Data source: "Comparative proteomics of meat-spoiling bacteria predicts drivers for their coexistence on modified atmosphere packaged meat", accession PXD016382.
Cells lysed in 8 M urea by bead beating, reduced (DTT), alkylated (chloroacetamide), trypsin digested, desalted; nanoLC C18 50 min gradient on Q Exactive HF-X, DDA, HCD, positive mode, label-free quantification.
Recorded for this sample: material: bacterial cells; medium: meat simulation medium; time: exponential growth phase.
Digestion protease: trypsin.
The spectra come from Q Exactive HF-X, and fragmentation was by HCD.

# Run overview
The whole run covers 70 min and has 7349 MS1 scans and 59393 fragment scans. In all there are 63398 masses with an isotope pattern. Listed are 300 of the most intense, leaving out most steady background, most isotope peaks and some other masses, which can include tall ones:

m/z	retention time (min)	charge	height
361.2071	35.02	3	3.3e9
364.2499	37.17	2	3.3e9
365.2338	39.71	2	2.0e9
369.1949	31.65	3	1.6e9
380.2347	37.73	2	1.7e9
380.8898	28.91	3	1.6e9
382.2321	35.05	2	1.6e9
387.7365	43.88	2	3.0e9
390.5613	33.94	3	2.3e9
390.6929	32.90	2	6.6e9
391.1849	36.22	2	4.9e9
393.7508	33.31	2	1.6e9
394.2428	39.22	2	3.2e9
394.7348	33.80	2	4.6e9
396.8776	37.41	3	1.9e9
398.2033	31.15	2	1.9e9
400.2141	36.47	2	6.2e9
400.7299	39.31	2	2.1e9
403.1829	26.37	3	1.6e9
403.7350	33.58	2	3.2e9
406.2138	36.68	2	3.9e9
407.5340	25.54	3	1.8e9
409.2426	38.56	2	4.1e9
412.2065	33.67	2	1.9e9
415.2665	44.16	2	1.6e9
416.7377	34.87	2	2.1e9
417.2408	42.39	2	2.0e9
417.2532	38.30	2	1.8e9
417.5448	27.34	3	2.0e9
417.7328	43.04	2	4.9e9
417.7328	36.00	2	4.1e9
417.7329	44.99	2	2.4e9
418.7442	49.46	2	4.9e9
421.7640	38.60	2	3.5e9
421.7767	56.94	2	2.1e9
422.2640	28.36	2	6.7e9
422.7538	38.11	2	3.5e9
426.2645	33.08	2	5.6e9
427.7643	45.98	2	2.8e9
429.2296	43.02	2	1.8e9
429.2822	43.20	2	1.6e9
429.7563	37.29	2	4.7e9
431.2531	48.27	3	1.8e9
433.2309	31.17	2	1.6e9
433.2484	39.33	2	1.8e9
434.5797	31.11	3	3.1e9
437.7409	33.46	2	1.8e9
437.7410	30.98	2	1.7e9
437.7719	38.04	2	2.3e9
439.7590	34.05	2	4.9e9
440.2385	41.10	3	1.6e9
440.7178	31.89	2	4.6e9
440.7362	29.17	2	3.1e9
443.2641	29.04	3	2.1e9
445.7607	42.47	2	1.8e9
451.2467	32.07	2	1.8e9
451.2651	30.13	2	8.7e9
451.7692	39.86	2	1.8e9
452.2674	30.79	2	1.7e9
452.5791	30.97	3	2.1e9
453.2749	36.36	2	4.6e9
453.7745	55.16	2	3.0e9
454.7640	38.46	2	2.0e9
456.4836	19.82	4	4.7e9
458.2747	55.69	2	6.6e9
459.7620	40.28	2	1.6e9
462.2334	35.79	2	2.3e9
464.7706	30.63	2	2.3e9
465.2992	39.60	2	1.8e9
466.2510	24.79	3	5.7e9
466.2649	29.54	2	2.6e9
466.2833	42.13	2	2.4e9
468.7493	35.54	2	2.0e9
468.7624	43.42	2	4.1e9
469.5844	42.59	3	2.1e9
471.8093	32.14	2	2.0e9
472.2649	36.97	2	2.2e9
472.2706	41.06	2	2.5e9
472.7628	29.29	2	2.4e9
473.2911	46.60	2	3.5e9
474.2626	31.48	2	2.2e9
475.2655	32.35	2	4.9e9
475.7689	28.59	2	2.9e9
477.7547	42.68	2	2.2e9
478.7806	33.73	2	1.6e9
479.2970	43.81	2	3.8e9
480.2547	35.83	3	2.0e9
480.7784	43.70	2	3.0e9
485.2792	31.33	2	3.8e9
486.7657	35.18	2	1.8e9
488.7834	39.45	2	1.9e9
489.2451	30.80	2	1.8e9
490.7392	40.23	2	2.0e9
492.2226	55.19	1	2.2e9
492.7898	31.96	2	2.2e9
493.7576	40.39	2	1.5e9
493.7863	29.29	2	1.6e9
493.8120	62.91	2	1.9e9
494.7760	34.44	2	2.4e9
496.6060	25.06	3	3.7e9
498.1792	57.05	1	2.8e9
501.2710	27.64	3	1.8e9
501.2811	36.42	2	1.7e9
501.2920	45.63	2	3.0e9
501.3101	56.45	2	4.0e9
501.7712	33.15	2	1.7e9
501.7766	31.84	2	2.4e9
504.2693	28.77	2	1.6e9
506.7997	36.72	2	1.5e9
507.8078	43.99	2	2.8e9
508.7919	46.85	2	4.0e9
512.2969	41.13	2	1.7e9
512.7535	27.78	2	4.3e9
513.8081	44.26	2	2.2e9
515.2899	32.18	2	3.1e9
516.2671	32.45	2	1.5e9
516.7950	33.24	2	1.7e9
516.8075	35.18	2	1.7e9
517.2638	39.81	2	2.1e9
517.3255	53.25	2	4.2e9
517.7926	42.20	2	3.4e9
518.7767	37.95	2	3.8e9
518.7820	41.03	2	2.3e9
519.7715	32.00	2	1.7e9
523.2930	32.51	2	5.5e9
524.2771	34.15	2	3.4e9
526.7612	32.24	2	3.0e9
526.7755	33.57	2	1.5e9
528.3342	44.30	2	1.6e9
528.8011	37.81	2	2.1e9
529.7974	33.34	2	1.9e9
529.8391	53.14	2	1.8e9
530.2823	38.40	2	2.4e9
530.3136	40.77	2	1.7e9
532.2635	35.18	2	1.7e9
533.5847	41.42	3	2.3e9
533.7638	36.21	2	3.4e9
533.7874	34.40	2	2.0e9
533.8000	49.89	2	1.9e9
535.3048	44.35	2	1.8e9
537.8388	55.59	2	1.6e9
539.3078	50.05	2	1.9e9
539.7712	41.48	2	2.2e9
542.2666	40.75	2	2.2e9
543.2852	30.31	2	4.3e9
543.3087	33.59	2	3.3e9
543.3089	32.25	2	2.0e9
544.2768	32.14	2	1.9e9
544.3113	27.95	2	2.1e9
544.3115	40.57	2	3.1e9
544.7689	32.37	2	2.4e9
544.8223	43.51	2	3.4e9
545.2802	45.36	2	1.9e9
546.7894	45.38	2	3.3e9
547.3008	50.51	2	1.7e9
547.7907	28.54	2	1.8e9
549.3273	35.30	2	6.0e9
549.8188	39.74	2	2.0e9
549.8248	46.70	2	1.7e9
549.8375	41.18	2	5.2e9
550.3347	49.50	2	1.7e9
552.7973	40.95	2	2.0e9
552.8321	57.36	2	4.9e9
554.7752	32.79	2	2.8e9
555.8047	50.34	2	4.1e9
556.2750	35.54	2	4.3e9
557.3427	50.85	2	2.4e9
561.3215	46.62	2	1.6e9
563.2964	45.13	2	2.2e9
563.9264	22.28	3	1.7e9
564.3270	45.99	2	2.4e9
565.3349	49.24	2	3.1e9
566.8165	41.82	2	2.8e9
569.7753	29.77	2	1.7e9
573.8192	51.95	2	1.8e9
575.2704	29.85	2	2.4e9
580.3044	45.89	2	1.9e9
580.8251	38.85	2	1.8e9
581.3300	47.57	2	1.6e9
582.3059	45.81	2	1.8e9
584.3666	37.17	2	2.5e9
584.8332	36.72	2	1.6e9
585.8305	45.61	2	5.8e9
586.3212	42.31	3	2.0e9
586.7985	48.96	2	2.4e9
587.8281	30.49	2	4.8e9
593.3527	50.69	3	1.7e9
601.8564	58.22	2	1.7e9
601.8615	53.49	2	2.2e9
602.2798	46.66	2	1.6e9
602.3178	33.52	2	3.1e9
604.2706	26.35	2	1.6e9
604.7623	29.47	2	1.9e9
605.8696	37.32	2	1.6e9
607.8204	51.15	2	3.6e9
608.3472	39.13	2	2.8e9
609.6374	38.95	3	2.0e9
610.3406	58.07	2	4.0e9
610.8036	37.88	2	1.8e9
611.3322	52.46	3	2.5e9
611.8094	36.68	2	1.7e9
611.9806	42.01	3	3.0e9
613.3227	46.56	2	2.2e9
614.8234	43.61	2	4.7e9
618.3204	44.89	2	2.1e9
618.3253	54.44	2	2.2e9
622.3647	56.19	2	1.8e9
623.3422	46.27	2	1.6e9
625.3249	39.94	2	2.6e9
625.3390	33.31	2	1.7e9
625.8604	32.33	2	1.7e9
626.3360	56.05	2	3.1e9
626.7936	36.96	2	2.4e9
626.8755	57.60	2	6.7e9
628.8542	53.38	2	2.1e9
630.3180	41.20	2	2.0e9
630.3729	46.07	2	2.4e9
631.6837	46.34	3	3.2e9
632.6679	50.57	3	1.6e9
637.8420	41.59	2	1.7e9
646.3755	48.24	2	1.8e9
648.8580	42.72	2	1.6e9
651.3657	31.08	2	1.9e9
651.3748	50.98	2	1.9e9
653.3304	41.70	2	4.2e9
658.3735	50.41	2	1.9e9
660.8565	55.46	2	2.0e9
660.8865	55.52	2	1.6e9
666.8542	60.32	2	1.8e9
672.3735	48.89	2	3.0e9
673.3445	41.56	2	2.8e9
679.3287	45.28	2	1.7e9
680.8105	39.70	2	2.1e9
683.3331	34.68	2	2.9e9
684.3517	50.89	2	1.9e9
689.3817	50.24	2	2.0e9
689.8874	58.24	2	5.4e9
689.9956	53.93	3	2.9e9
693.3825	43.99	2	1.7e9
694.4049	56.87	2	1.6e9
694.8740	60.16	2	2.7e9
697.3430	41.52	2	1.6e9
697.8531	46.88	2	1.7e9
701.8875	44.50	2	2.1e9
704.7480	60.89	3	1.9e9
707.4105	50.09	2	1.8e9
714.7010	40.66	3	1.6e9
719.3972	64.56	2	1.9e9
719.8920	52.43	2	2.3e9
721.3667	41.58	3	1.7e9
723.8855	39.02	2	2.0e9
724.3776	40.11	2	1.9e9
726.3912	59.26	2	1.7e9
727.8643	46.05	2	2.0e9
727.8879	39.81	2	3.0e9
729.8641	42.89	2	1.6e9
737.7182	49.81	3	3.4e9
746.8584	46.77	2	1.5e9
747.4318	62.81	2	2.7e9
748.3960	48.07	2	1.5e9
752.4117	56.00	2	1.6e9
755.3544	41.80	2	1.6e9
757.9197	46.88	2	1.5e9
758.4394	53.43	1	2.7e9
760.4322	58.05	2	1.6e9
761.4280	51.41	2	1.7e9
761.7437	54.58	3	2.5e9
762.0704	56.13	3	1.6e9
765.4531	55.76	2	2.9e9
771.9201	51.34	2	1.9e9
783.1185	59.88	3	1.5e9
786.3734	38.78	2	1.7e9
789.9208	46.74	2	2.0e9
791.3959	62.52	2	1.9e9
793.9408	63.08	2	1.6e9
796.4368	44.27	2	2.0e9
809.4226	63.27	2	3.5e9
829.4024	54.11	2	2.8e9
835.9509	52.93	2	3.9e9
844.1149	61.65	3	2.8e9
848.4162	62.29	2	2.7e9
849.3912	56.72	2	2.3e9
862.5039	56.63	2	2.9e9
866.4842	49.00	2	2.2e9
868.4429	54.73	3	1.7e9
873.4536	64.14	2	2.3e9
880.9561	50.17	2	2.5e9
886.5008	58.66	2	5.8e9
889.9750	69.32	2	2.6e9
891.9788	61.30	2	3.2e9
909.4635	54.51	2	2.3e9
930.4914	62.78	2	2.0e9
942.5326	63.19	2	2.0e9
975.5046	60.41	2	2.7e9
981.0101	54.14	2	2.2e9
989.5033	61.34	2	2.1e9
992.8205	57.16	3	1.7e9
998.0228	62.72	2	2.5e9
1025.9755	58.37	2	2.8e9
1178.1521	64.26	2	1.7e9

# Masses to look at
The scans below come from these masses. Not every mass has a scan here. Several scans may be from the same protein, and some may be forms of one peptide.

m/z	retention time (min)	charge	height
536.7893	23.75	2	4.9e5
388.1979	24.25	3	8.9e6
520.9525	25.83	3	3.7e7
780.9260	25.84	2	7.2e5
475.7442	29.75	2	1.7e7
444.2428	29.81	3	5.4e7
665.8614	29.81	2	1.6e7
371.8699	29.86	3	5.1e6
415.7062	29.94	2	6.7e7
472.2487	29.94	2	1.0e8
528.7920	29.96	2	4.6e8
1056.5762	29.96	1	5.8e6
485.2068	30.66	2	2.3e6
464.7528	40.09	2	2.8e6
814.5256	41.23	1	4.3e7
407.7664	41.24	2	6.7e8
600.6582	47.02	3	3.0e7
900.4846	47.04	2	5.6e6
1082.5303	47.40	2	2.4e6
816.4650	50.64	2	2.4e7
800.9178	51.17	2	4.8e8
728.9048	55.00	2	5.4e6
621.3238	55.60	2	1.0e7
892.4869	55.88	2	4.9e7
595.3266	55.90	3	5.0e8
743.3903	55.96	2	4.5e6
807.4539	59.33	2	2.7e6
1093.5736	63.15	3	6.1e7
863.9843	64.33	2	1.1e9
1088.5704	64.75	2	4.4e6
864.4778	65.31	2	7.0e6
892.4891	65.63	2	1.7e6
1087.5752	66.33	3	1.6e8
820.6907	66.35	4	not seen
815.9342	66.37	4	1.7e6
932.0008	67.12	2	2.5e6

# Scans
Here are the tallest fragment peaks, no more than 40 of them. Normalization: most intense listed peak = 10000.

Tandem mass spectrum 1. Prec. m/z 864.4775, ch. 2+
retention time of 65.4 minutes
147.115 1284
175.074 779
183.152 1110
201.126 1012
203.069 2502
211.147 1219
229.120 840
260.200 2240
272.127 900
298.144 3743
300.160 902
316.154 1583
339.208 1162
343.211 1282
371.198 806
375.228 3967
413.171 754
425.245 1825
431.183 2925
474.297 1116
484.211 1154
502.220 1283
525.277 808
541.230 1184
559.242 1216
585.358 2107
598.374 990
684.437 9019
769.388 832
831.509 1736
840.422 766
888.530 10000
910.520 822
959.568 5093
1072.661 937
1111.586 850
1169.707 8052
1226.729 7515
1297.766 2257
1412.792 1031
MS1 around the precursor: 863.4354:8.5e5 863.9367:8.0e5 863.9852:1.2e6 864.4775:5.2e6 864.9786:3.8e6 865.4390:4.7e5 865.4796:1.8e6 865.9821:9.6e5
Possible peptides:
* DSLN[+0.9840]AGPLAGFPLVDLK - secure
Protein: Elongation factor G (fusA, A0A9Q3XSP0)
Fragment ions: 147.115 y1; 175.074 a2; 183.152 int. PL-28; 201.126 int. SL; 203.069 b2; 211.147 int. PL; 229.120 int. LN[+0.9840]; 260.200 y2; 298.144 b3-18; 300.160 int. LN[+0.9840]A; 316.154 b3; 339.208 int. AGPL; 375.228 y3; 413.171 b4-18; 425.245 int. PLVD; 431.183 b4; 474.297 y4; 484.211 b5-18; 502.220 b5; 541.230 b6-18; 559.242 b6; 585.358 y11^2; 684.437 y6; 769.388 b8; 831.509 y7; 840.422 b9; 888.530 y8; 959.568 y9; 1072.661 y10; 1169.707 y11; 1226.729 y12; 1297.766 y13; 1412.792 y14

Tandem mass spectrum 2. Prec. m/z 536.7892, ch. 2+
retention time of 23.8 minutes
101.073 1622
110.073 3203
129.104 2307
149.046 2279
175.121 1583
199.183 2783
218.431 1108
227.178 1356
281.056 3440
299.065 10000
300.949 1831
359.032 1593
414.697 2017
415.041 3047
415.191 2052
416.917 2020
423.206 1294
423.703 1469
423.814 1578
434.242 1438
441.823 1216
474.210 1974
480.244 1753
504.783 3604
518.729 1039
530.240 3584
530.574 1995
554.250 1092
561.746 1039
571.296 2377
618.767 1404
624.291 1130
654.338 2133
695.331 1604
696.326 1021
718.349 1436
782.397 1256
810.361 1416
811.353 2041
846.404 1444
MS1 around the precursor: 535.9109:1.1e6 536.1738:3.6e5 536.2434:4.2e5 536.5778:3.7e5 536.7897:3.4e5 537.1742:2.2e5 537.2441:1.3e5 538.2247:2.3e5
Possible peptides:
* LLQM[+15.9949]HATSR - secure
Protein: Elongation factor G (fusA, A0A9Q3XSP0)
Fragment ions: 101.073 imm Q; 110.073 imm H; 175.121 y1; 199.183 a2; 227.178 b2; 414.697 y7-18^2; 415.191 y7-17^2; 423.703 y7^2; 434.242 y4; 480.244 y8^2; 571.296 y5; 654.338 y6-64; 718.349 y6; 782.397 y7-64; 846.404 y7

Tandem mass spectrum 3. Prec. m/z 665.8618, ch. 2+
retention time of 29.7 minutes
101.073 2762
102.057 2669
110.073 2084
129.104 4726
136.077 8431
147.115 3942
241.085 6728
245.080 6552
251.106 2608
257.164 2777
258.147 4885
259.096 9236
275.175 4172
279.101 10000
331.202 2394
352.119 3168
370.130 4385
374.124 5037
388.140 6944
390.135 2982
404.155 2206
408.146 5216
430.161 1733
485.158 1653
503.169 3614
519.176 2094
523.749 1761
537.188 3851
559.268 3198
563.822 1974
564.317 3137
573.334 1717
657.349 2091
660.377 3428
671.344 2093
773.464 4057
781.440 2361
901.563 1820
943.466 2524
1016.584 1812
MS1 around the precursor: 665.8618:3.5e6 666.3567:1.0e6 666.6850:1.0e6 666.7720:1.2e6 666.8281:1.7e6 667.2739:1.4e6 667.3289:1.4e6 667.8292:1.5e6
Possible peptides:
* ADQDKLSNAIQK - secure
Protein: Elongation factor G (fusA, A0A9Q3XSP0)
Fragment ions: 101.073 imm Q; 129.104 y1-18; 147.115 y1; 257.164 y2-18; 258.147 y2-17; 275.175 y2; 430.161 b4; 563.822 y10-18^2; 564.317 y10-17^2; 573.334 y5; 657.349 p-17^2; 660.377 y6; 671.344 b6; 773.464 y7; 901.563 y8; 943.466 b9; 1016.584 y9

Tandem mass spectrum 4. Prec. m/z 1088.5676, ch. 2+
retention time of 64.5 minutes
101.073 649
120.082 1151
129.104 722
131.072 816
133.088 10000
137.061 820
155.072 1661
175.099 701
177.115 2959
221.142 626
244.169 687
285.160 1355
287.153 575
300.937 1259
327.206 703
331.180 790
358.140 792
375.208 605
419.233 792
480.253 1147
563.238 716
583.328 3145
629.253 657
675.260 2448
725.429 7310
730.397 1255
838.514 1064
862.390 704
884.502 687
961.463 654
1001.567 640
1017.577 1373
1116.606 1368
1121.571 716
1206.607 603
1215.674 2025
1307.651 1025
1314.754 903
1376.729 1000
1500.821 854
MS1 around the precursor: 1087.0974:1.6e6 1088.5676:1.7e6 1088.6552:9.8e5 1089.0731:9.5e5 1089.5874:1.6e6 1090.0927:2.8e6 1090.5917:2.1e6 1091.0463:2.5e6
Possible peptides:
* GVQMM[+15.9949]LDAVVDYLPGPLDVK - uncertain
* GVQM[+15.9949]MLDAVVDYLPGPLDVK - outside chance
The fragments leave the site open.
Protein: Elongation factor G (fusA, A0A9Q3XSP0)
Fragment ions for the first candidate: 101.073 imm Q; 129.104 a2; 285.160 b3; 480.253 int. PGPLD; 563.238 b5; 725.429 y7; 838.514 y8; 862.390 b8; 961.463 b9; 1116.606 y10; 1215.674 y11; 1314.754 y12; 1500.821 y14

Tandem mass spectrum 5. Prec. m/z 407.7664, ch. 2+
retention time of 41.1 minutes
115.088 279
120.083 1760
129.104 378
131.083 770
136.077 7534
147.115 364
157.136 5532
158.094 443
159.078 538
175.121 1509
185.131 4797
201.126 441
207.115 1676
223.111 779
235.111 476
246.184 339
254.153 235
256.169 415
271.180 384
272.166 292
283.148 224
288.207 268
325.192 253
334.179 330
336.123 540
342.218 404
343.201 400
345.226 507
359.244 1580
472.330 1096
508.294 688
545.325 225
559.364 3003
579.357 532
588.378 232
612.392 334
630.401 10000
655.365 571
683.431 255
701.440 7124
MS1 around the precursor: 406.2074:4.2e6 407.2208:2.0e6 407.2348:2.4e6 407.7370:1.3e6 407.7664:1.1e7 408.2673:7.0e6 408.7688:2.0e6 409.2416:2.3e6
Possible peptides:
* IAASLALR - secure
Protein: Elongation factor G (fusA, A0A9Q3XSP0)
Fragment ions: 131.083 int. AS-28; 157.136 a2; 158.094 y1-17; 159.078 int. AS; 175.121 y1; 185.131 b2; 201.126 int. SL; 254.153 int. ASL-18; 256.169 b3; 271.180 y2-17; 272.166 int. ASL; 288.207 y2; 325.192 b4-18; 342.218 y3-17; 343.201 b4; 359.244 y3; 472.330 y4; 559.364 y5; 612.392 y6-18; 630.401 y6; 683.431 y7-18; 701.440 y7

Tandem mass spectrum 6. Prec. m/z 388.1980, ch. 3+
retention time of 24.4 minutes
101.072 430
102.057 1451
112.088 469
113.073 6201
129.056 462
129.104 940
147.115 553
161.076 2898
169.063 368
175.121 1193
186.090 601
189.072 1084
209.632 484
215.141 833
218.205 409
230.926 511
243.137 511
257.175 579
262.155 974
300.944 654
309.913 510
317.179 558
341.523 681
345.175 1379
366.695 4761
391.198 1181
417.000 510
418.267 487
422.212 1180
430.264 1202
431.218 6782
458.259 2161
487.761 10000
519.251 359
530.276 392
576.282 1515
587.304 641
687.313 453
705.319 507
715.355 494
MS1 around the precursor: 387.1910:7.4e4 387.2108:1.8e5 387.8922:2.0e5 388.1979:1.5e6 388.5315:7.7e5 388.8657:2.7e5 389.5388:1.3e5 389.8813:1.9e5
Possible peptides: none found

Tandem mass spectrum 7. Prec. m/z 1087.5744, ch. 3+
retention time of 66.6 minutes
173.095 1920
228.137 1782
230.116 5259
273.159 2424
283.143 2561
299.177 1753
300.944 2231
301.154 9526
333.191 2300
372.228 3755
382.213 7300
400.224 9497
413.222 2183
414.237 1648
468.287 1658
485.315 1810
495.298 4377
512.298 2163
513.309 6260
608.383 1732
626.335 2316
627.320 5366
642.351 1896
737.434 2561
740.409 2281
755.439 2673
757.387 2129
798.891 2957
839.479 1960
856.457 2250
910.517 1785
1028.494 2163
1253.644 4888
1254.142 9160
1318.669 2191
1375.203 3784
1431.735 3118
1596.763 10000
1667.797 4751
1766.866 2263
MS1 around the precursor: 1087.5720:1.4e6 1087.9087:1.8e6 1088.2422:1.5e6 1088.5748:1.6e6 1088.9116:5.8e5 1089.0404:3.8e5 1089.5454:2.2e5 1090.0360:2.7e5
Possible peptides:
* TAGAVILEPIMAVDIVAPEDNLGDVMGHVSAR - probable
Protein: Elongation factor G (fusA, A0A9Q3XSP0)
Fragment ions: 173.095 b2; 228.137 int. NL; 230.116 b3; 273.159 a4; 283.143 b4-18; 299.177 int. AGAV; 301.154 b4; 333.191 y3; 372.228 a5; 382.213 b5-18; 400.224 b5; 485.315 a6; 495.298 b6-18; 512.298 int. PIMAV; 513.309 b6; 608.383 b7-18; 627.320 int. PIMAVD; 737.434 b8-18; 755.439 b8; 757.387 y7; 798.891 y15^2; 856.457 y8; 1253.644 y24^2; 1254.142 y24^2 M+1; 1596.763 y15; 1667.797 y16; 1766.866 y17

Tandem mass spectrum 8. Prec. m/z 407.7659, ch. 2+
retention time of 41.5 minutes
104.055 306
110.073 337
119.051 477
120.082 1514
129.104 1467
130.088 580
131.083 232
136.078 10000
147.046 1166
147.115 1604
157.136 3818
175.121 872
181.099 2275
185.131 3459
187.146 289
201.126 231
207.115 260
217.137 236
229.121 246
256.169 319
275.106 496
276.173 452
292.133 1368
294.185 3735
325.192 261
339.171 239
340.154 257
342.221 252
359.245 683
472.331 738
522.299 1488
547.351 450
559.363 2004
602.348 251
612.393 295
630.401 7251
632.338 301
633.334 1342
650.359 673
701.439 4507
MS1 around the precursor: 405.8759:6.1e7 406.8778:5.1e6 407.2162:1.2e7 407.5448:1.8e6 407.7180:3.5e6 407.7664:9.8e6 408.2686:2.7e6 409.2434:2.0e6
Same precursor as scan 5 and at about the same time. Recurring here: scan 5's b2, b3, y1, y3, y4, y5, y6 and y7.
Possible peptides:
* IAASLALR - secure
Protein: Elongation factor G (fusA, A0A9Q3XSP0)
Fragment ions: 157.136 a2; 175.121 y1; 185.131 b2; 201.126 int. SL; 256.169 b3; 325.192 b4-18; 342.221 y3-17; 359.245 y3; 472.331 y4; 559.363 y5; 612.393 y6-18; 630.401 y6; 701.439 y7

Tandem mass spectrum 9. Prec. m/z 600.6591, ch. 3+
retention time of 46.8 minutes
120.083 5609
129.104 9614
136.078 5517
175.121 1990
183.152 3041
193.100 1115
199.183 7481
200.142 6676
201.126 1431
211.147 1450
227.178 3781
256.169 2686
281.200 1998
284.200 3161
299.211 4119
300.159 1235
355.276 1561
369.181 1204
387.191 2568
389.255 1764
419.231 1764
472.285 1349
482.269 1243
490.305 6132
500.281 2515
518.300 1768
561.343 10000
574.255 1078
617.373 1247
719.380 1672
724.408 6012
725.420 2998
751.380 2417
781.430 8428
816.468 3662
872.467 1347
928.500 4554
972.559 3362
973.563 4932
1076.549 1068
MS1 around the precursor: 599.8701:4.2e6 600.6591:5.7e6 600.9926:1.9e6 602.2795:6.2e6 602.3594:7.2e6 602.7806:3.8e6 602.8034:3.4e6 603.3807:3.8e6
Possible peptides:
* AKVPLSEM[+15.9949]FGYATTLR - secure
Protein: Elongation factor G (fusA, A0A9Q3XSP0)
Fragment ions: 120.083 imm F; 136.078 imm Y; 175.121 y1; 183.152 int. PL-28; 200.142 b2; 201.126 int. LS; 211.147 int. PL; 281.200 b3-18; 299.211 b3; 389.255 y3; 490.305 y4; 561.343 y5; 719.380 y13-64^2; 724.408 y6; 751.380 y13^2; 781.430 y7; 872.467 b8; 928.500 y8; 1076.549 b10
Apparently also in the isolation window: LLGVAQVVGNTK (2+), giving 227.178 b2; 284.200 b3; 419.231 y4; 518.300 y5; 617.373 y6; 816.468 y8; 972.559 y10

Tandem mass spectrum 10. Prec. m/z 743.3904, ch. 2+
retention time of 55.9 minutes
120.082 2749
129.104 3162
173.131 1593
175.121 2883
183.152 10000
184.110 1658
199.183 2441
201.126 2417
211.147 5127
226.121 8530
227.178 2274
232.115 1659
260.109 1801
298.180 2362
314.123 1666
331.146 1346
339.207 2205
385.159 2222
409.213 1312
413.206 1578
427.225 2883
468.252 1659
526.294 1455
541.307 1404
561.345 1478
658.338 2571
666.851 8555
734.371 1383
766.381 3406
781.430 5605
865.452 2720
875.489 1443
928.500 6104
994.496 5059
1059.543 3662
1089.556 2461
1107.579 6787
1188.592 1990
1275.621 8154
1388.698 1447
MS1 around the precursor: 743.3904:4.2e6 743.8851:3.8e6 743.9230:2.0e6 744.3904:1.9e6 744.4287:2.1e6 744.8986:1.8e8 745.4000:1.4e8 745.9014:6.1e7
Compared with scan 9, the neutral mass is about 314.19 Da lighter. The peaks in common include that scan's y1, y5, y7 and y8.
Possible peptides:
* PLSEMFGYATTLR - probable
Protein: Elongation factor G (fusA, A0A9Q3XSP0)
Fragment ions: 120.082 imm F; 173.131 int. LS-28; 175.121 y1; 183.152 a2; 201.126 int. LS; 211.147 b2; 298.180 b3; 409.213 b4-18; 427.225 b4; 561.345 y5; 781.430 y7; 928.500 y8; 1059.543 y9; 1188.592 y10; 1275.621 y11; 1388.698 y12

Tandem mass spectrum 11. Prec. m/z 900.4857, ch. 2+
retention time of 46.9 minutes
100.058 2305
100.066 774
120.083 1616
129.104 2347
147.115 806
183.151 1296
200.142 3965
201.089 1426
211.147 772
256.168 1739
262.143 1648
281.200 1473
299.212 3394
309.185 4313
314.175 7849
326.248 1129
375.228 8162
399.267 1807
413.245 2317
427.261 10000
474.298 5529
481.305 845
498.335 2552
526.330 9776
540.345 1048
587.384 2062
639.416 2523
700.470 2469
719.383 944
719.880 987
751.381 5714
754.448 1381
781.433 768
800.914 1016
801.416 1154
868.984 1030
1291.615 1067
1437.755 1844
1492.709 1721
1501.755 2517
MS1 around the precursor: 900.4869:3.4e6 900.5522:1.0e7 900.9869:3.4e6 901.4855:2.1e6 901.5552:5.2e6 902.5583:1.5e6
Same neutral mass as scan 9, at another charge and at about the same time. Shared peaks include that scan's b2, b3, y7 and y13^2.
Possible peptides:
* AKVPLSEM[+15.9949]FGYATTLR - probable
Protein: Elongation factor G (fusA, A0A9Q3XSP0)
Fragment ions: 120.083 imm F; 200.142 b2; 281.200 b3-18; 299.212 b3; 719.383 y13-64^2; 719.880 y13-64^2 M+1; 751.381 y13^2; 781.433 y7; 800.914 y14^2; 801.416 y14^2 M+1; 1291.615 y11; 1437.755 y13-64; 1501.755 y13

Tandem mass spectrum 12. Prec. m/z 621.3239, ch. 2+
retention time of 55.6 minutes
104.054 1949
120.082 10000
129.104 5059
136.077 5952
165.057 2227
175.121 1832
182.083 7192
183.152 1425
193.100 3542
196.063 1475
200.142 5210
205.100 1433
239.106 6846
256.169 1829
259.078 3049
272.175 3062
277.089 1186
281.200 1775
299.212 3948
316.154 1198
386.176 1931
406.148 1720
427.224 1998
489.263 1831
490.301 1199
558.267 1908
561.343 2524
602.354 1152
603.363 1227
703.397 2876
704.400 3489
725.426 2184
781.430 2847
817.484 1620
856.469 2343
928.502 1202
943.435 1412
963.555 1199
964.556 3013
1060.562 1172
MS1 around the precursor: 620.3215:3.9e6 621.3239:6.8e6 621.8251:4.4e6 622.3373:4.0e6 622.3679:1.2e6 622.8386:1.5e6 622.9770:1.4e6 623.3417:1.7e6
Relative to scan 11, this peptide measures about 558.32 Da lighter. Recurring here: scan 11's b2 and b3. Shifted by that mass: that scan's y13 to 943.435 (y8 here).
Possible peptides:
* AKVPLSEMFGY - secure
Protein: Elongation factor G (fusA, A0A9Q3XSP0)
Fragment ions: 104.054 imm M; 120.082 imm F; 136.077 imm Y; 182.083 y1; 200.142 b2; 205.100 int. FG; 239.106 y2; 281.200 b3-18; 299.212 b3; 386.176 y3; 427.224 int. PLSE; 558.267 int. PLSEM; 725.426 b7; 856.469 b8; 943.435 y8; 1060.562 b10

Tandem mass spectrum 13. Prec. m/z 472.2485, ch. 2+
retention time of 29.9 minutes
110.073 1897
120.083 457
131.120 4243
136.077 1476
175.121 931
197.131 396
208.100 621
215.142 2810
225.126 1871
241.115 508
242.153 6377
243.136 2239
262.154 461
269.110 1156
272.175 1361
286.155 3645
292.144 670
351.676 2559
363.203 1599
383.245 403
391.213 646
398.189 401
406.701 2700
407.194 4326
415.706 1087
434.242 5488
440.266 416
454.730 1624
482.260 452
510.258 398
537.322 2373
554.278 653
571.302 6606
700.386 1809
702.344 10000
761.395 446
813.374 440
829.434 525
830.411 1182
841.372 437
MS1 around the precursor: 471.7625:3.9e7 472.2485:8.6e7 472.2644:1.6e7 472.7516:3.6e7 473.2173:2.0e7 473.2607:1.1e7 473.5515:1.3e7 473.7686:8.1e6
Against scan 2, this peptide measures about 129.08 Da lighter. Recurring here: scan 2's y1, y4 and y5. Moved by the same mass, divided by the ion's charge: scan 2's y8^2 to 415.706 (y7^2 here).
Possible peptides:
* LQMHATSR - secure
Protein: Elongation factor G (fusA, A0A9Q3XSP0)
Fragment ions: 110.073 imm H; 175.121 y1; 225.126 b2-17; 241.115 int. MH-28; 242.153 b2; 262.154 y2; 269.110 int. MH; 286.155 y5^2; 351.676 y6^2; 363.203 y3; 406.701 y7-18^2; 407.194 y7-17^2; 415.706 y7^2; 434.242 y4; 482.260 a4; 510.258 b4; 554.278 y5-17; 571.302 y5; 702.344 y6; 813.374 y7-17; 830.411 y7

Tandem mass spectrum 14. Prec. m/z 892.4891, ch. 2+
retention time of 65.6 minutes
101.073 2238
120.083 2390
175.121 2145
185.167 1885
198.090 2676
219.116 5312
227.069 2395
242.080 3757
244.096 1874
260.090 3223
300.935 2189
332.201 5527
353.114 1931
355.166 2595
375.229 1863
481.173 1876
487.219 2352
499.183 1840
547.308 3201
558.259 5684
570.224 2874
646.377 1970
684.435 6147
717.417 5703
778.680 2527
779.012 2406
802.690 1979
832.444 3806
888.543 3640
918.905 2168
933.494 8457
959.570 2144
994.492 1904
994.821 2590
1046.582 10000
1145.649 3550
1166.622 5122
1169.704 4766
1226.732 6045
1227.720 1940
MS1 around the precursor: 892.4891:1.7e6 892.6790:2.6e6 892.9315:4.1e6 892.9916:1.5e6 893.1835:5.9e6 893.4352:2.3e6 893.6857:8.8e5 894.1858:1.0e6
Possible peptides:
* [+57.0215]-DSLNAGPLAGFPLVDLK - outside chance
* D[+57.0215]SLNAGPLAGFPLVDLK - outside chance
The fragments leave the site open.
Protein: Elongation factor G (fusA, A0A9Q3XSP0), if the peptide is right
Fragment ions for the first candidate: 120.083 imm F; 242.080 b2-18; 260.090 b2; 355.166 b3-18; 375.229 y3; 487.219 b4; 558.259 b5; 684.435 y6; 959.570 y9; 1169.704 y11; 1226.732 y12

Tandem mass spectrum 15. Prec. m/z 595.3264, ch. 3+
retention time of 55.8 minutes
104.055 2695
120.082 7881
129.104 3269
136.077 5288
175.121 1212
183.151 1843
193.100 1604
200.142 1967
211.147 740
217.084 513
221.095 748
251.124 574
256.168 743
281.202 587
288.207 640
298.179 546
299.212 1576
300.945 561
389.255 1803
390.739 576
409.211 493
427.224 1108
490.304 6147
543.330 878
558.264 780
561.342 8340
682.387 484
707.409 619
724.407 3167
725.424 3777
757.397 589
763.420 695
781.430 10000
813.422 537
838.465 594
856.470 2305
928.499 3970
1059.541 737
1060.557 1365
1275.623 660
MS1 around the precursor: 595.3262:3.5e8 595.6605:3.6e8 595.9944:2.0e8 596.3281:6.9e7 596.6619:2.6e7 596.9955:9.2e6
Relative to scan 9, the neutral mass is about 16.00 Da lighter. Recurring here: scan 9's b3, y1, y3, y4, y5, y6, y7 and y8. Shifted by that mass: that scan's b8 to 856.470, b10 to 1060.557.
Possible peptides:
* AKVPLSEMFGYATTLR - secure
Protein: Elongation factor G (fusA, A0A9Q3XSP0)
Fragment ions: 104.055 imm M; 120.082 imm F; 136.077 imm Y; 175.121 y1; 183.151 int. PL-28; 193.100 int. GY-28; 200.142 b2; 211.147 int. PL; 217.084 int. SE; 221.095 int. GY; 281.202 b3-18; 288.207 y2; 298.179 int. PLS; 299.212 b3; 389.255 y3; 427.224 int. PLSE; 490.304 y4; 543.330 y5-18; 558.264 int. PLSEM; 561.342 y5; 724.407 y6; 725.424 b7; 763.420 y7-18; 781.430 y7; 838.465 b8-18; 856.470 b8; 928.499 y8; 1059.541 y9; 1060.557 b10; 1275.623 y11

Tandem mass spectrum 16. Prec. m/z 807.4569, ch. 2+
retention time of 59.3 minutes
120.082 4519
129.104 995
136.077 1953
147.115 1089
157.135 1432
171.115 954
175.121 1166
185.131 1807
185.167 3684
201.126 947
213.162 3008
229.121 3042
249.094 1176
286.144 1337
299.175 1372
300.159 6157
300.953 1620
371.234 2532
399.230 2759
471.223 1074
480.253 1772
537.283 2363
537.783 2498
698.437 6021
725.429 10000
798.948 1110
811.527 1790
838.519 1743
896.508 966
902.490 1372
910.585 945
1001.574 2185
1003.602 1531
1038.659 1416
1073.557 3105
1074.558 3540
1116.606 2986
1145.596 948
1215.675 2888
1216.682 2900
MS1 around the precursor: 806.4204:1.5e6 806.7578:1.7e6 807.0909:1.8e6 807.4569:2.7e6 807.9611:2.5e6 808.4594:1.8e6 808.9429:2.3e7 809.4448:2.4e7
Possible peptides:
* LDAVVDYLPGPLDVK - secure
Protein: Elongation factor G (fusA, A0A9Q3XSP0)
Fragment ions: 129.104 y1-18; 136.077 imm Y; 147.115 y1; 201.126 a2; 229.121 b2; 286.144 int. DAV; 300.159 b3; 371.234 a4; 399.230 b4; 480.253 int. PGPLD; 725.429 y7; 798.948 p-17^2; 838.519 y8; 1001.574 y9; 1116.606 y10; 1215.675 y11; 1216.682 y11 M+1

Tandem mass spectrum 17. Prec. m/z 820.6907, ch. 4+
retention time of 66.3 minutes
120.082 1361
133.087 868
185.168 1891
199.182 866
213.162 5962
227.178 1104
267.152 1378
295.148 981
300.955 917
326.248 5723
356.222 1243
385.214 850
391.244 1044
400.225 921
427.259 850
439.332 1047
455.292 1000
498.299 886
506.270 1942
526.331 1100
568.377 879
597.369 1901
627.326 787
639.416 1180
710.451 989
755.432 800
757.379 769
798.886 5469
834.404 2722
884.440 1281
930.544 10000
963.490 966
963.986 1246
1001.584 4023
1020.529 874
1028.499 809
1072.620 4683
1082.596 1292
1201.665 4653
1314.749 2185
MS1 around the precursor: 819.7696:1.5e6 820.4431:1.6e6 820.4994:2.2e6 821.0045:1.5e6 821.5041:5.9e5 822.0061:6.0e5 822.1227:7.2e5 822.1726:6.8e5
Possible peptides:
* TAGAVILEPIM[+15.9949]AVDIVAPEDNLGDVMGHVSAR with an M+3 precursor - favoured
Protein: Elongation factor G (fusA, A0A9Q3XSP0), if the peptide is right
Fragment ions: 400.225 b5; 627.326 y18^3; 755.432 b8; 757.379 y7; 798.886 y15^2; 834.404 y16^2; 884.440 y25^3; 1028.499 y10

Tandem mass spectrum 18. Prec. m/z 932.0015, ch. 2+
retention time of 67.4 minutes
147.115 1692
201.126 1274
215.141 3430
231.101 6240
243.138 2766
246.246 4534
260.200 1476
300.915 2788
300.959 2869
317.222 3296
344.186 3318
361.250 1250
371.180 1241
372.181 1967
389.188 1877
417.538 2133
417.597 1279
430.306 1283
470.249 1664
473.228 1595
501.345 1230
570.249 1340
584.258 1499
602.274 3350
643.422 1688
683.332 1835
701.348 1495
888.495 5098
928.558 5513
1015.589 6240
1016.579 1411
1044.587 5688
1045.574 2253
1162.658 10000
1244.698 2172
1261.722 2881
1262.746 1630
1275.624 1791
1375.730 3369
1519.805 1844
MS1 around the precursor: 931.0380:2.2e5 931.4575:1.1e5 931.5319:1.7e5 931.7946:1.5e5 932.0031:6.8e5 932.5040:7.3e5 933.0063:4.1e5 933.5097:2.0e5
Possible peptides:
* TEIEEVFSGDIAAAIGLK - secure
Protein: Elongation factor G (fusA, A0A9Q3XSP0)
Fragment ions: 147.115 y1; 215.141 int. EI-28; 231.101 b2; 243.138 int. EI; 260.200 y2; 317.222 y3; 344.186 b3; 372.181 int. EIE; 430.306 y4; 473.228 b4; 501.345 y5; 584.258 b5-18; 602.274 b5; 643.422 y7; 683.332 b6-18; 701.348 b6; 928.558 y10; 1015.589 y11; 1162.658 y12; 1244.698 y13-17; 1261.722 y13; 1519.805 y15

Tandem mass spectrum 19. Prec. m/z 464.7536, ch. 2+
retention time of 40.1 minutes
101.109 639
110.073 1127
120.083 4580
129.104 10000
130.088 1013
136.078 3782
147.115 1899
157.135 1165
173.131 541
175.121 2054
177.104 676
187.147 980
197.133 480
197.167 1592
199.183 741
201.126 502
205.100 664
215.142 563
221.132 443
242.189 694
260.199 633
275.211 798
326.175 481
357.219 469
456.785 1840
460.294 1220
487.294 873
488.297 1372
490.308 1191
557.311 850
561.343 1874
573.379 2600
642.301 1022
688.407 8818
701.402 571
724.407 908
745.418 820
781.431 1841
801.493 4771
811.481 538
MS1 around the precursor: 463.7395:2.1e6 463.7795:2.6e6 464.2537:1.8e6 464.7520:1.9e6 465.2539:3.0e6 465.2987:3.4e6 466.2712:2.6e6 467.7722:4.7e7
Against scan 10, this peptide measures about 557.27 Da lighter. Recurring here: that scan's y1, y5 and y7.
Possible peptides:
* FGYATTLR - favoured
Protein: Elongation factor G (fusA, A0A9Q3XSP0), if the peptide is right
Fragment ions: 120.083 imm F; 136.078 imm Y; 175.121 y1; 177.104 a2; 205.100 b2; 490.308 y4; 561.343 y5; 724.407 y6; 781.431 y7

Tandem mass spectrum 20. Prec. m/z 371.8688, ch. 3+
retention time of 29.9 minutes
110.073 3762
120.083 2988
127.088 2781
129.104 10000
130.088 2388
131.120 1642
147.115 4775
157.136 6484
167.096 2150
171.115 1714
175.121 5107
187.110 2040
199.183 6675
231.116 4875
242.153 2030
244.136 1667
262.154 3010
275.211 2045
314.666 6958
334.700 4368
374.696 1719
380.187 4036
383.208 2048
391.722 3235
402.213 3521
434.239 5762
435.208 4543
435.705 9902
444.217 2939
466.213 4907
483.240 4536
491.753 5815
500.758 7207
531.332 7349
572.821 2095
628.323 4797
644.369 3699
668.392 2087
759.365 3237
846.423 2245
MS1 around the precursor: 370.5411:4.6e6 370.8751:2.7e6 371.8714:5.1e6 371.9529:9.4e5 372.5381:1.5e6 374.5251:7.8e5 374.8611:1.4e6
Compared with scan 2, this peptide measures about 41.02 Da heavier. Recurring here: that scan's y1 and y4. Moved by the same mass, divided by the ion's charge: that scan's y6 to 759.365, y7^2 to 444.217, y8^2 to 500.758.
Possible peptides:
* LLQMH[+57.0215]ATSR - probable
Protein: Elongation factor G (fusA, A0A9Q3XSP0)
Fragment ions: 110.073 imm H; 175.121 y1; 199.183 a2; 242.153 int. LQ; 262.154 y2; 314.666 y5^2; 380.187 y6^2; 434.239 y4; 435.208 y7-18^2; 435.705 y7-17^2; 444.217 y7^2; 491.753 y8-18^2; 500.758 y8^2; 628.323 y5; 759.365 y6

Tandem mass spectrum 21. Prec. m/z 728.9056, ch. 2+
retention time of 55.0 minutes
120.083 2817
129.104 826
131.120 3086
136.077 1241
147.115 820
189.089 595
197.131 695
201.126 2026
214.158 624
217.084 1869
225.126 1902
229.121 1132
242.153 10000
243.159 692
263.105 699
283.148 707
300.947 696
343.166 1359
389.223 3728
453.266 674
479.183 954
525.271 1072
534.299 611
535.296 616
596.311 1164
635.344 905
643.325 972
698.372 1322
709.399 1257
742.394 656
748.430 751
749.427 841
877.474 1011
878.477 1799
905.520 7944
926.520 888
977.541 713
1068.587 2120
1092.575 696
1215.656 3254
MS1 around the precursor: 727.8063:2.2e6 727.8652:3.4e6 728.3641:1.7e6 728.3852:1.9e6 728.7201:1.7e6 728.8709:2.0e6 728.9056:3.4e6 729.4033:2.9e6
Possible peptides:
* LQFYPVLAGSAYK - secure
Protein: Elongation factor G (fusA, A0A9Q3XSP0)
Fragment ions: 120.083 imm F; 129.104 y1-18; 136.077 imm Y; 147.115 y1; 197.131 int. PV; 214.158 a2; 225.126 b2-17; 242.153 b2; 389.223 b3; 453.266 y9^2; 525.271 y5; 596.311 y6; 709.399 y7; 905.520 y9; 1068.587 y10; 1215.656 y11

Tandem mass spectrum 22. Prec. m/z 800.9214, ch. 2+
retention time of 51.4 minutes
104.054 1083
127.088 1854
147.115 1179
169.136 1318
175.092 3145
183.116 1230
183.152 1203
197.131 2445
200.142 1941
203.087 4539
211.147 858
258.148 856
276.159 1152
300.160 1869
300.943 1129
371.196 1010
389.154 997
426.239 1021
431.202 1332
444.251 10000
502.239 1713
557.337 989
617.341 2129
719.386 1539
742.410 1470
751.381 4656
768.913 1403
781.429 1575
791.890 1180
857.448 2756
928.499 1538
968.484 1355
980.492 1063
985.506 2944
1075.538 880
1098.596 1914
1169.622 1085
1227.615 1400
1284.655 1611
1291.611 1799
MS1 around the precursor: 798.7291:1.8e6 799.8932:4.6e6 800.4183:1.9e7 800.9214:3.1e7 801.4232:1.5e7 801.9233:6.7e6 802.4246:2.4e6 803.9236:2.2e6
Against scan 9, the neutral mass is about 199.13 Da lighter. The peaks in common include scan 9's y7, y8 and y13^2.
Possible peptides:
* VPLSEM[+15.9949]FGYATTLR - probable
Protein: Elongation factor G (fusA, A0A9Q3XSP0)
Fragment ions: 104.054 imm M; 169.136 a2; 197.131 b2; 751.381 y13^2; 768.913 p-64^2; 781.429 y7; 928.499 y8; 1075.538 y9; 1227.615 y11-64; 1291.611 y11
Apparently also in the isolation window: AMLDALQDANLPAEK (2+), giving 147.115 y1; 203.087 b2; 276.159 y2; 431.202 b4; 444.251 y4; 502.239 b5; 557.337 y5; 857.448 y8; 985.506 y9; 1098.596 y10; 1284.655 y12

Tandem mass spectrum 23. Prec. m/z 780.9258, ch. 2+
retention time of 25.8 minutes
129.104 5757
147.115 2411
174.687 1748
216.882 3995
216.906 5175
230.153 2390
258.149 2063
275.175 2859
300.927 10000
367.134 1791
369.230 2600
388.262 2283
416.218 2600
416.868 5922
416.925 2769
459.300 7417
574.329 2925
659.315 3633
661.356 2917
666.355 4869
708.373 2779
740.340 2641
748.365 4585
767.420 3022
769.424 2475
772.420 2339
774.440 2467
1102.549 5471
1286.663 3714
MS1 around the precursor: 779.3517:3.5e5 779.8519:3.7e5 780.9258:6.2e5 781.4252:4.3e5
Possible peptides:
* TKADQDKLSN[+0.9840]AIQK - secure
Protein: Elongation factor G (fusA, A0A9Q3XSP0)
Fragment ions: 129.104 y1-18; 147.115 y1; 230.153 b2; 258.149 y2-17; 275.175 y2; 388.262 y3; 416.218 b4; 459.300 y4; 574.329 y5; 659.315 b6; 661.356 y6; 666.355 y12^2; 772.420 p-17^2; 774.440 y7; 1102.549 b10; 1286.663 b12

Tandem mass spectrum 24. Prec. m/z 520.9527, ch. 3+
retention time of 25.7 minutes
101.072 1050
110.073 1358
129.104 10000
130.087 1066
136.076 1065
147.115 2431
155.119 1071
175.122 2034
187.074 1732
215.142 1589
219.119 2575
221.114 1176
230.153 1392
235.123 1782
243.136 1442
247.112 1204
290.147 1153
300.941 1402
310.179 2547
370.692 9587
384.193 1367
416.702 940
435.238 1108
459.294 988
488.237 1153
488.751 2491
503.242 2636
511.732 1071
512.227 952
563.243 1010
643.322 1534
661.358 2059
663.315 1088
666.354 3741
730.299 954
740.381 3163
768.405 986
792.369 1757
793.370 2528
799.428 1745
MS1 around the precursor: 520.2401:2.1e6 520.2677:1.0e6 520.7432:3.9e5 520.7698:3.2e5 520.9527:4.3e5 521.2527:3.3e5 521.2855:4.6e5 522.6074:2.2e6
The same neutral mass as scan 23, at another charge and at about the same time. Recurring here: that scan's b2, y1, y4, y6 and y12^2.
Possible peptides:
* TKADQDKLSN[+0.9840]AIQK - favoured
Protein: Elongation factor G (fusA, A0A9Q3XSP0), if the peptide is right
Fragment ions: 101.072 imm Q; 129.104 y1-18; 130.087 y1-17; 147.115 y1; 230.153 b2; 459.294 y4; 661.358 y6; 666.354 y12^2

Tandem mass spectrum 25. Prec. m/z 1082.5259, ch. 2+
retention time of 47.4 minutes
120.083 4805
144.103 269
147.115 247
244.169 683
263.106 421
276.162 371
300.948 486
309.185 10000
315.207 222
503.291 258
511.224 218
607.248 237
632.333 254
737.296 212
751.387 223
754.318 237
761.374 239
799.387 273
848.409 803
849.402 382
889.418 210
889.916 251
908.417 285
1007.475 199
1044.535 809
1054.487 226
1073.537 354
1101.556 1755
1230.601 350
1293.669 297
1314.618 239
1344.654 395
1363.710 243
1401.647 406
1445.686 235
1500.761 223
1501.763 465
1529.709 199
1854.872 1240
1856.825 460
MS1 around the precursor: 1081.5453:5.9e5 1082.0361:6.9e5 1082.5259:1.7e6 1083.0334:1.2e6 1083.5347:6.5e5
Possible peptides:
* VYTGTLQSGSYVQNTSSDTR - probable
Protein: Elongation factor G (fusA, A0A9Q3XSP0)
Fragment ions: 908.417 y8; 1007.475 y9; 1073.537 p-18^2; 1314.618 y12; 1401.647 y13; 1529.709 y14
Apparently also in the isolation window: AGTMTTVHAYTASQALQDAPK (2+), giving 147.115 y1; 244.169 y2; 315.207 y3; 799.387 b8; 1363.710 y13; 1500.761 y14

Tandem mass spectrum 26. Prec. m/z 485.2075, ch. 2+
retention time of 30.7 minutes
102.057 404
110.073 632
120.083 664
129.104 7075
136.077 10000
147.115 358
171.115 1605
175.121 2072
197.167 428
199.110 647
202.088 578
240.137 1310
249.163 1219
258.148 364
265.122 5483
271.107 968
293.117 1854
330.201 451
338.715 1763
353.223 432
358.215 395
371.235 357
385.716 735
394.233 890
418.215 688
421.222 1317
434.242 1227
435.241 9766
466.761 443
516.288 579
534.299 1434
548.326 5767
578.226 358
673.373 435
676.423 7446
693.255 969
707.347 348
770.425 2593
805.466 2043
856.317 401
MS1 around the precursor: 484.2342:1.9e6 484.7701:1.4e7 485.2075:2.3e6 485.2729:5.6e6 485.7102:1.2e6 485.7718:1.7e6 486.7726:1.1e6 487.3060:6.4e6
Possible peptides:
* LYDGSYHD - favoured
Protein: Elongation factor G (fusA, A0A9Q3XSP0), if the peptide is right
Fragment ions: 110.073 imm H; 136.077 imm Y; 249.163 a2; 271.107 y2; 578.226 y5; 693.255 y6; 856.317 y7

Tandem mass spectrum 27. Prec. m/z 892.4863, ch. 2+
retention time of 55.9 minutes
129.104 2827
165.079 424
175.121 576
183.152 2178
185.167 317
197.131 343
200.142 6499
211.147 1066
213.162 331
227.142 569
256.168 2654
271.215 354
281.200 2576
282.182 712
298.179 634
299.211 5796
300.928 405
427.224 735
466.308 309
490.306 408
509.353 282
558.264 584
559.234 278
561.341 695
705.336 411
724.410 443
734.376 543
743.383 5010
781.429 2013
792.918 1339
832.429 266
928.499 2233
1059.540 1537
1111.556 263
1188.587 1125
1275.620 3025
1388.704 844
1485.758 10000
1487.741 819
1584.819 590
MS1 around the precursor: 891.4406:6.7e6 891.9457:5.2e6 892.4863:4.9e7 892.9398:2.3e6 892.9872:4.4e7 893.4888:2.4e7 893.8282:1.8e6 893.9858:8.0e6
The same neutral mass as scan 15, in a different charge state and at about the same time. The peaks in common include scan 15's y1, y4, y5, y6, y7, y8, y9 and y11.
Possible peptides:
* AKVPLSEMFGYATTLR - secure
Protein: Elongation factor G (fusA, A0A9Q3XSP0)
Fragment ions: 175.121 y1; 183.152 int. PL-28; 197.131 int. VP; 200.142 b2; 211.147 int. PL; 271.215 a3; 281.200 b3-18; 282.182 b3-17; 298.179 int. PLS; 299.211 b3; 427.224 int. PLSE; 490.306 y4; 509.353 b5; 558.264 int. PLSEM; 561.341 y5; 705.336 int. PLSEMF; 724.410 y6; 734.376 y13-18^2; 743.383 y13^2; 781.429 y7; 792.918 y14^2; 928.499 y8; 1059.540 y9; 1188.587 y10; 1275.620 y11; 1388.704 y12; 1485.758 y13; 1584.819 y14

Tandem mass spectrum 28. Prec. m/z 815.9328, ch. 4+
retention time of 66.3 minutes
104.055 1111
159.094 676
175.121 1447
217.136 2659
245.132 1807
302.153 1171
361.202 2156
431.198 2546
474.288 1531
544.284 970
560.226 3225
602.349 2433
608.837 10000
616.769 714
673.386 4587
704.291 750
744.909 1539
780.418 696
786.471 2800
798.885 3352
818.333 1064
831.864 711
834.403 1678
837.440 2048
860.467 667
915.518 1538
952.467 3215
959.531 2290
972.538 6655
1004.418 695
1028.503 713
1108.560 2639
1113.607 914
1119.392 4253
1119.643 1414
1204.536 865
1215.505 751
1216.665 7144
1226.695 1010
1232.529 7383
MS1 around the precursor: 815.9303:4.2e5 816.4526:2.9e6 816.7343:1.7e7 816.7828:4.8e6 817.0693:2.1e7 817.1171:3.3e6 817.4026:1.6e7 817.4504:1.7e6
Possible peptides:
* TAGAVILEPIMAVDIVAPEDNLGDVMGHVSAR - uncertain
Protein: Elongation factor G (fusA, A0A9Q3XSP0), if the peptide is right
Fragment ions: 104.055 imm M; 175.121 y1; 798.885 y15^2; 834.403 y16^2; 1028.503 y10

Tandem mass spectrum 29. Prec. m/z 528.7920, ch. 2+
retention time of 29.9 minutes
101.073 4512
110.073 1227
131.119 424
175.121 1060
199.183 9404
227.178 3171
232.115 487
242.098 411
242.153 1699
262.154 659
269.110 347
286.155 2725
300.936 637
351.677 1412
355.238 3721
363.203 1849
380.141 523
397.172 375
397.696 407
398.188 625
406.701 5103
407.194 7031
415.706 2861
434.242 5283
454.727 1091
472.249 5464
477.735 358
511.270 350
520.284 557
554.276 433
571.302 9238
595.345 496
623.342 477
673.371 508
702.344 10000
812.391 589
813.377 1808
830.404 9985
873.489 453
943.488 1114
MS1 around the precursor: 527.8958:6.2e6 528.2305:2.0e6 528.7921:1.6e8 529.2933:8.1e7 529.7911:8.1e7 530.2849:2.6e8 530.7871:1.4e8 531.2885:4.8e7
Relative to scan 2, the neutral mass is about 15.99 Da lighter. Shared peaks include scan 2's b2, y1, y4 and y5. Shifted by that mass, divided by the ion's charge: scan 2's y6 to 702.344, y7 to 830.404, y7^2 to 415.706, y8^2 to 472.249.
Possible peptides:
* LLQMHATSR - secure
Protein: Elongation factor G (fusA, A0A9Q3XSP0)
Fragment ions: 101.073 imm Q; 110.073 imm H; 175.121 y1; 199.183 a2; 227.178 b2; 242.153 int. LQ; 262.154 y2; 269.110 int. MH; 286.155 y5^2; 351.677 y6^2; 355.238 b3; 363.203 y3; 397.172 int. QMH; 406.701 y7-18^2; 407.194 y7-17^2; 415.706 y7^2; 434.242 y4; 472.249 y8^2; 554.276 y5-17; 571.302 y5; 595.345 a5; 623.342 b5; 702.344 y6; 812.391 y7-18; 813.377 y7-17; 830.404 y7; 943.488 y8

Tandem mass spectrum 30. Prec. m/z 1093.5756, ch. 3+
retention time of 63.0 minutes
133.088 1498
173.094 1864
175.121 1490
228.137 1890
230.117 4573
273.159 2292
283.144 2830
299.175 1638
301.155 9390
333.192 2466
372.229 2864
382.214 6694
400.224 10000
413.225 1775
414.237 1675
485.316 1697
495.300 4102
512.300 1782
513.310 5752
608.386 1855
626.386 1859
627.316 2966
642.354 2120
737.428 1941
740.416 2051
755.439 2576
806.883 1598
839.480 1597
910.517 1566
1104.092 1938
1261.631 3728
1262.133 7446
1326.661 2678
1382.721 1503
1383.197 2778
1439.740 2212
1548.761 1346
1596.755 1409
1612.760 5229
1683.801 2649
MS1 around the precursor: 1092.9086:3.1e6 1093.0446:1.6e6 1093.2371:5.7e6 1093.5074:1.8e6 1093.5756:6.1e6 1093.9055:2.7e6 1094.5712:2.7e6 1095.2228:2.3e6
Possible peptides:
* TAGAVILEPIMAVDIVAPEDNLGDVM[+15.9949]GHVSAR with an M+2 precursor - probable
Protein: Elongation factor G (fusA, A0A9Q3XSP0)
Fragment ions: 173.094 b2; 175.121 y1; 228.137 int. NL; 230.117 b3; 273.159 a4; 283.144 b4-18; 299.175 int. AGAV; 301.155 b4; 333.192 y3; 372.229 a5; 382.214 b5-18; 400.224 b5; 413.225 int. PIMA; 485.316 a6; 495.300 b6-18; 512.300 int. PIMAV; 513.310 b6; 608.386 b7-18; 627.316 y12-18^2; 737.428 b8-18; 755.439 b8; 806.883 y15^2; 1261.631 y24^2; 1262.133 y24^2 M+1; 1548.761 y15-64; 1612.760 y15; 1683.801 y16

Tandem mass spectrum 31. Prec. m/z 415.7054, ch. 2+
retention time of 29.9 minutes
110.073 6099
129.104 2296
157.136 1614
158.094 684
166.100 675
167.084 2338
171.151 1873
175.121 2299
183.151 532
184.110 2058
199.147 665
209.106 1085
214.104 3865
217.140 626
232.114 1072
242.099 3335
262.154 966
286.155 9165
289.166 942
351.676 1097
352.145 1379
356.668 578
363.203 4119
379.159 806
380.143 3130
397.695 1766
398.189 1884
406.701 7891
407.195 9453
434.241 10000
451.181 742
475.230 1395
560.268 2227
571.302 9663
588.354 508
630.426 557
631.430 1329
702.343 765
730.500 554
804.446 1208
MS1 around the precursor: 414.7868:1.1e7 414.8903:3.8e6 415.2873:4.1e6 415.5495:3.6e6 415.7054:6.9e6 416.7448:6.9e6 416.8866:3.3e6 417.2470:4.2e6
Relative to scan 13, this peptide measures about 113.09 Da lighter. The two peak together, so the shorter may have broken off the longer in the ion source. Recurring here: scan 13's y1, y2, y3, y4, y5, y5^2, y6 and y6^2.
Possible peptides:
* QMHATSR - secure
Protein: Elongation factor G (fusA, A0A9Q3XSP0)
Fragment ions: 110.073 imm H; 158.094 y1-17; 175.121 y1; 209.106 int. HA; 232.114 a2; 242.099 b2-18; 262.154 y2; 286.155 y5^2; 351.676 y6^2; 363.203 y3; 379.159 b3-18; 380.143 b3-17; 406.701 p-18^2; 407.195 p-17^2; 434.241 y4; 451.181 b4-17; 571.302 y5; 702.343 y6

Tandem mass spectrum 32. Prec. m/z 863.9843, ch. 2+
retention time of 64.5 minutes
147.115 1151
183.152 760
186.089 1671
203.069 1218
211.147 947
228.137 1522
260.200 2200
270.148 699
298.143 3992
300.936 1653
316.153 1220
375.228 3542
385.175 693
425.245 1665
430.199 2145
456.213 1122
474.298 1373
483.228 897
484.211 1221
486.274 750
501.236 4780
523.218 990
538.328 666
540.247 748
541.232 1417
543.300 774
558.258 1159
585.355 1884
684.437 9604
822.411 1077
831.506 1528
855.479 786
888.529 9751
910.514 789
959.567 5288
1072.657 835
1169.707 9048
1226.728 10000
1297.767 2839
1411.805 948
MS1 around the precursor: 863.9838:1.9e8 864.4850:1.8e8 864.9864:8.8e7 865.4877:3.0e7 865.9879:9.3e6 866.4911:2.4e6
Relative to scan 1, the neutral mass is about 0.99 Da lighter. The peaks in common include scan 1's y7, y8, y9, y10, y11, y11^2, y12 and y13. Shifted by that mass: that scan's b4 to 430.199, b5 to 501.236, b6 to 558.258, y14 to 1411.805.
Possible peptides:
* DSLNAGPLAGFPLVDLK - secure
Protein: Elongation factor G (fusA, A0A9Q3XSP0)
Fragment ions: 147.115 y1; 183.152 int. PL-28; 186.089 int. NA; 203.069 b2; 211.147 int. PL; 228.137 int. LN; 260.200 y2; 298.143 b3-18; 316.153 b3; 375.228 y3; 425.245 int. PLVD; 430.199 b4; 474.298 y4; 483.228 b5-18; 484.211 b5-17; 486.274 int. PLAGF; 501.236 b5; 538.328 int. PLVDL; 540.247 b6-18; 541.232 b6-17; 558.258 b6; 585.355 y11^2; 684.437 y6; 822.411 b9-17; 831.506 y7; 888.529 y8; 959.567 y9; 1072.657 y10; 1169.707 y11; 1226.728 y12; 1297.767 y13; 1411.805 y14

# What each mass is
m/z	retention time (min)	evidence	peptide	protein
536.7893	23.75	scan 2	LLQM[+15.9949]HATSR	fusA
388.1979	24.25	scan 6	no label	-
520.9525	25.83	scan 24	TKADQDKLSN[+0.9840]AIQK (uncertain)	fusA, if the peptide is right
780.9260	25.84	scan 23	TKADQDKLSN[+0.9840]AIQK	fusA
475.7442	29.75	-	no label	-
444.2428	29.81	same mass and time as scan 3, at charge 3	ADQDKLSNAIQK	fusA
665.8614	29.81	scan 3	ADQDKLSNAIQK	fusA
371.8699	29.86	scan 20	LLQMH[+57.0215]ATSR	fusA
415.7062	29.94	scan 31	QMHATSR	fusA
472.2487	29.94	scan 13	LQMHATSR	fusA
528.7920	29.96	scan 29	LLQMHATSR	fusA
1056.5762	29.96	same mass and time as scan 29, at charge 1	LLQMHATSR	fusA
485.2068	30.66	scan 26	LYDGSYHD (uncertain)	fusA, if the peptide is right
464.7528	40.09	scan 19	FGYATTLR (uncertain)	fusA, if the peptide is right
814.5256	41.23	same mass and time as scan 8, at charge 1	IAASLALR	fusA
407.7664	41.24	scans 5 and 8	IAASLALR	fusA
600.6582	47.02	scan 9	AKVPLSEM[+15.9949]FGYATTLR	fusA
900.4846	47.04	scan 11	AKVPLSEM[+15.9949]FGYATTLR	fusA
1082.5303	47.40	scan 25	VYTGTLQSGSYVQNTSSDTR	fusA
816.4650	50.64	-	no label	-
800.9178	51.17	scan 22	VPLSEM[+15.9949]FGYATTLR	fusA
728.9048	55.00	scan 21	LQFYPVLAGSAYK	fusA
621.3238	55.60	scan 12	AKVPLSEMFGY	fusA
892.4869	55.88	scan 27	AKVPLSEMFGYATTLR	fusA
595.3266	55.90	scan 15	AKVPLSEMFGYATTLR	fusA
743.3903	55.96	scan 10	PLSEMFGYATTLR	fusA
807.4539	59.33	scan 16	LDAVVDYLPGPLDVK	fusA
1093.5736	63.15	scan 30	TAGAVILEPIMAVDIVAPEDNLGDVM[+15.9949]GHVSAR with an M+2 precursor	fusA
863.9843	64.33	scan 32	DSLNAGPLAGFPLVDLK	fusA
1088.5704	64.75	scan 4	GVQMM[+15.9949]LDAVVDYLPGPLDVK (site uncertain)	fusA
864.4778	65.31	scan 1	DSLN[+0.9840]AGPLAGFPLVDLK	fusA
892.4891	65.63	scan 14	[+57.0215]-DSLNAGPLAGFPLVDLK (only a guess)	fusA, if the peptide is right
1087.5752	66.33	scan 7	TAGAVILEPIMAVDIVAPEDNLGDVMGHVSAR	fusA
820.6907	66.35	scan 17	TAGAVILEPIM[+15.9949]AVDIVAPEDNLGDVMGHVSAR with an M+3 precursor (uncertain)	fusA, if the peptide is right
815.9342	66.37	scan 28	TAGAVILEPIMAVDIVAPEDNLGDVMGHVSAR (uncertain)	fusA, if the peptide is right
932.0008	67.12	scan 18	TEIEEVFSGDIAAAIGLK	fusA

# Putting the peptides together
- Scans 1, 2, 3, 4, 5, 7, 8, 9, 10, 11, 12, 13, 15, 16, 18, 20, 21, 22, 23, 25, 27, 29, 30, 31 and 32: 17 peptides of Elongation factor G (fusA, A0A9Q3XSP0). These scans cover residues 261-273, 276-295, 339-358, 364-390, 425-438, 556-572, 592-599, 604-635 and 653-668 of its 703 residues. Scans 14, 17, 19, 24, 26 and 28 may belong here too.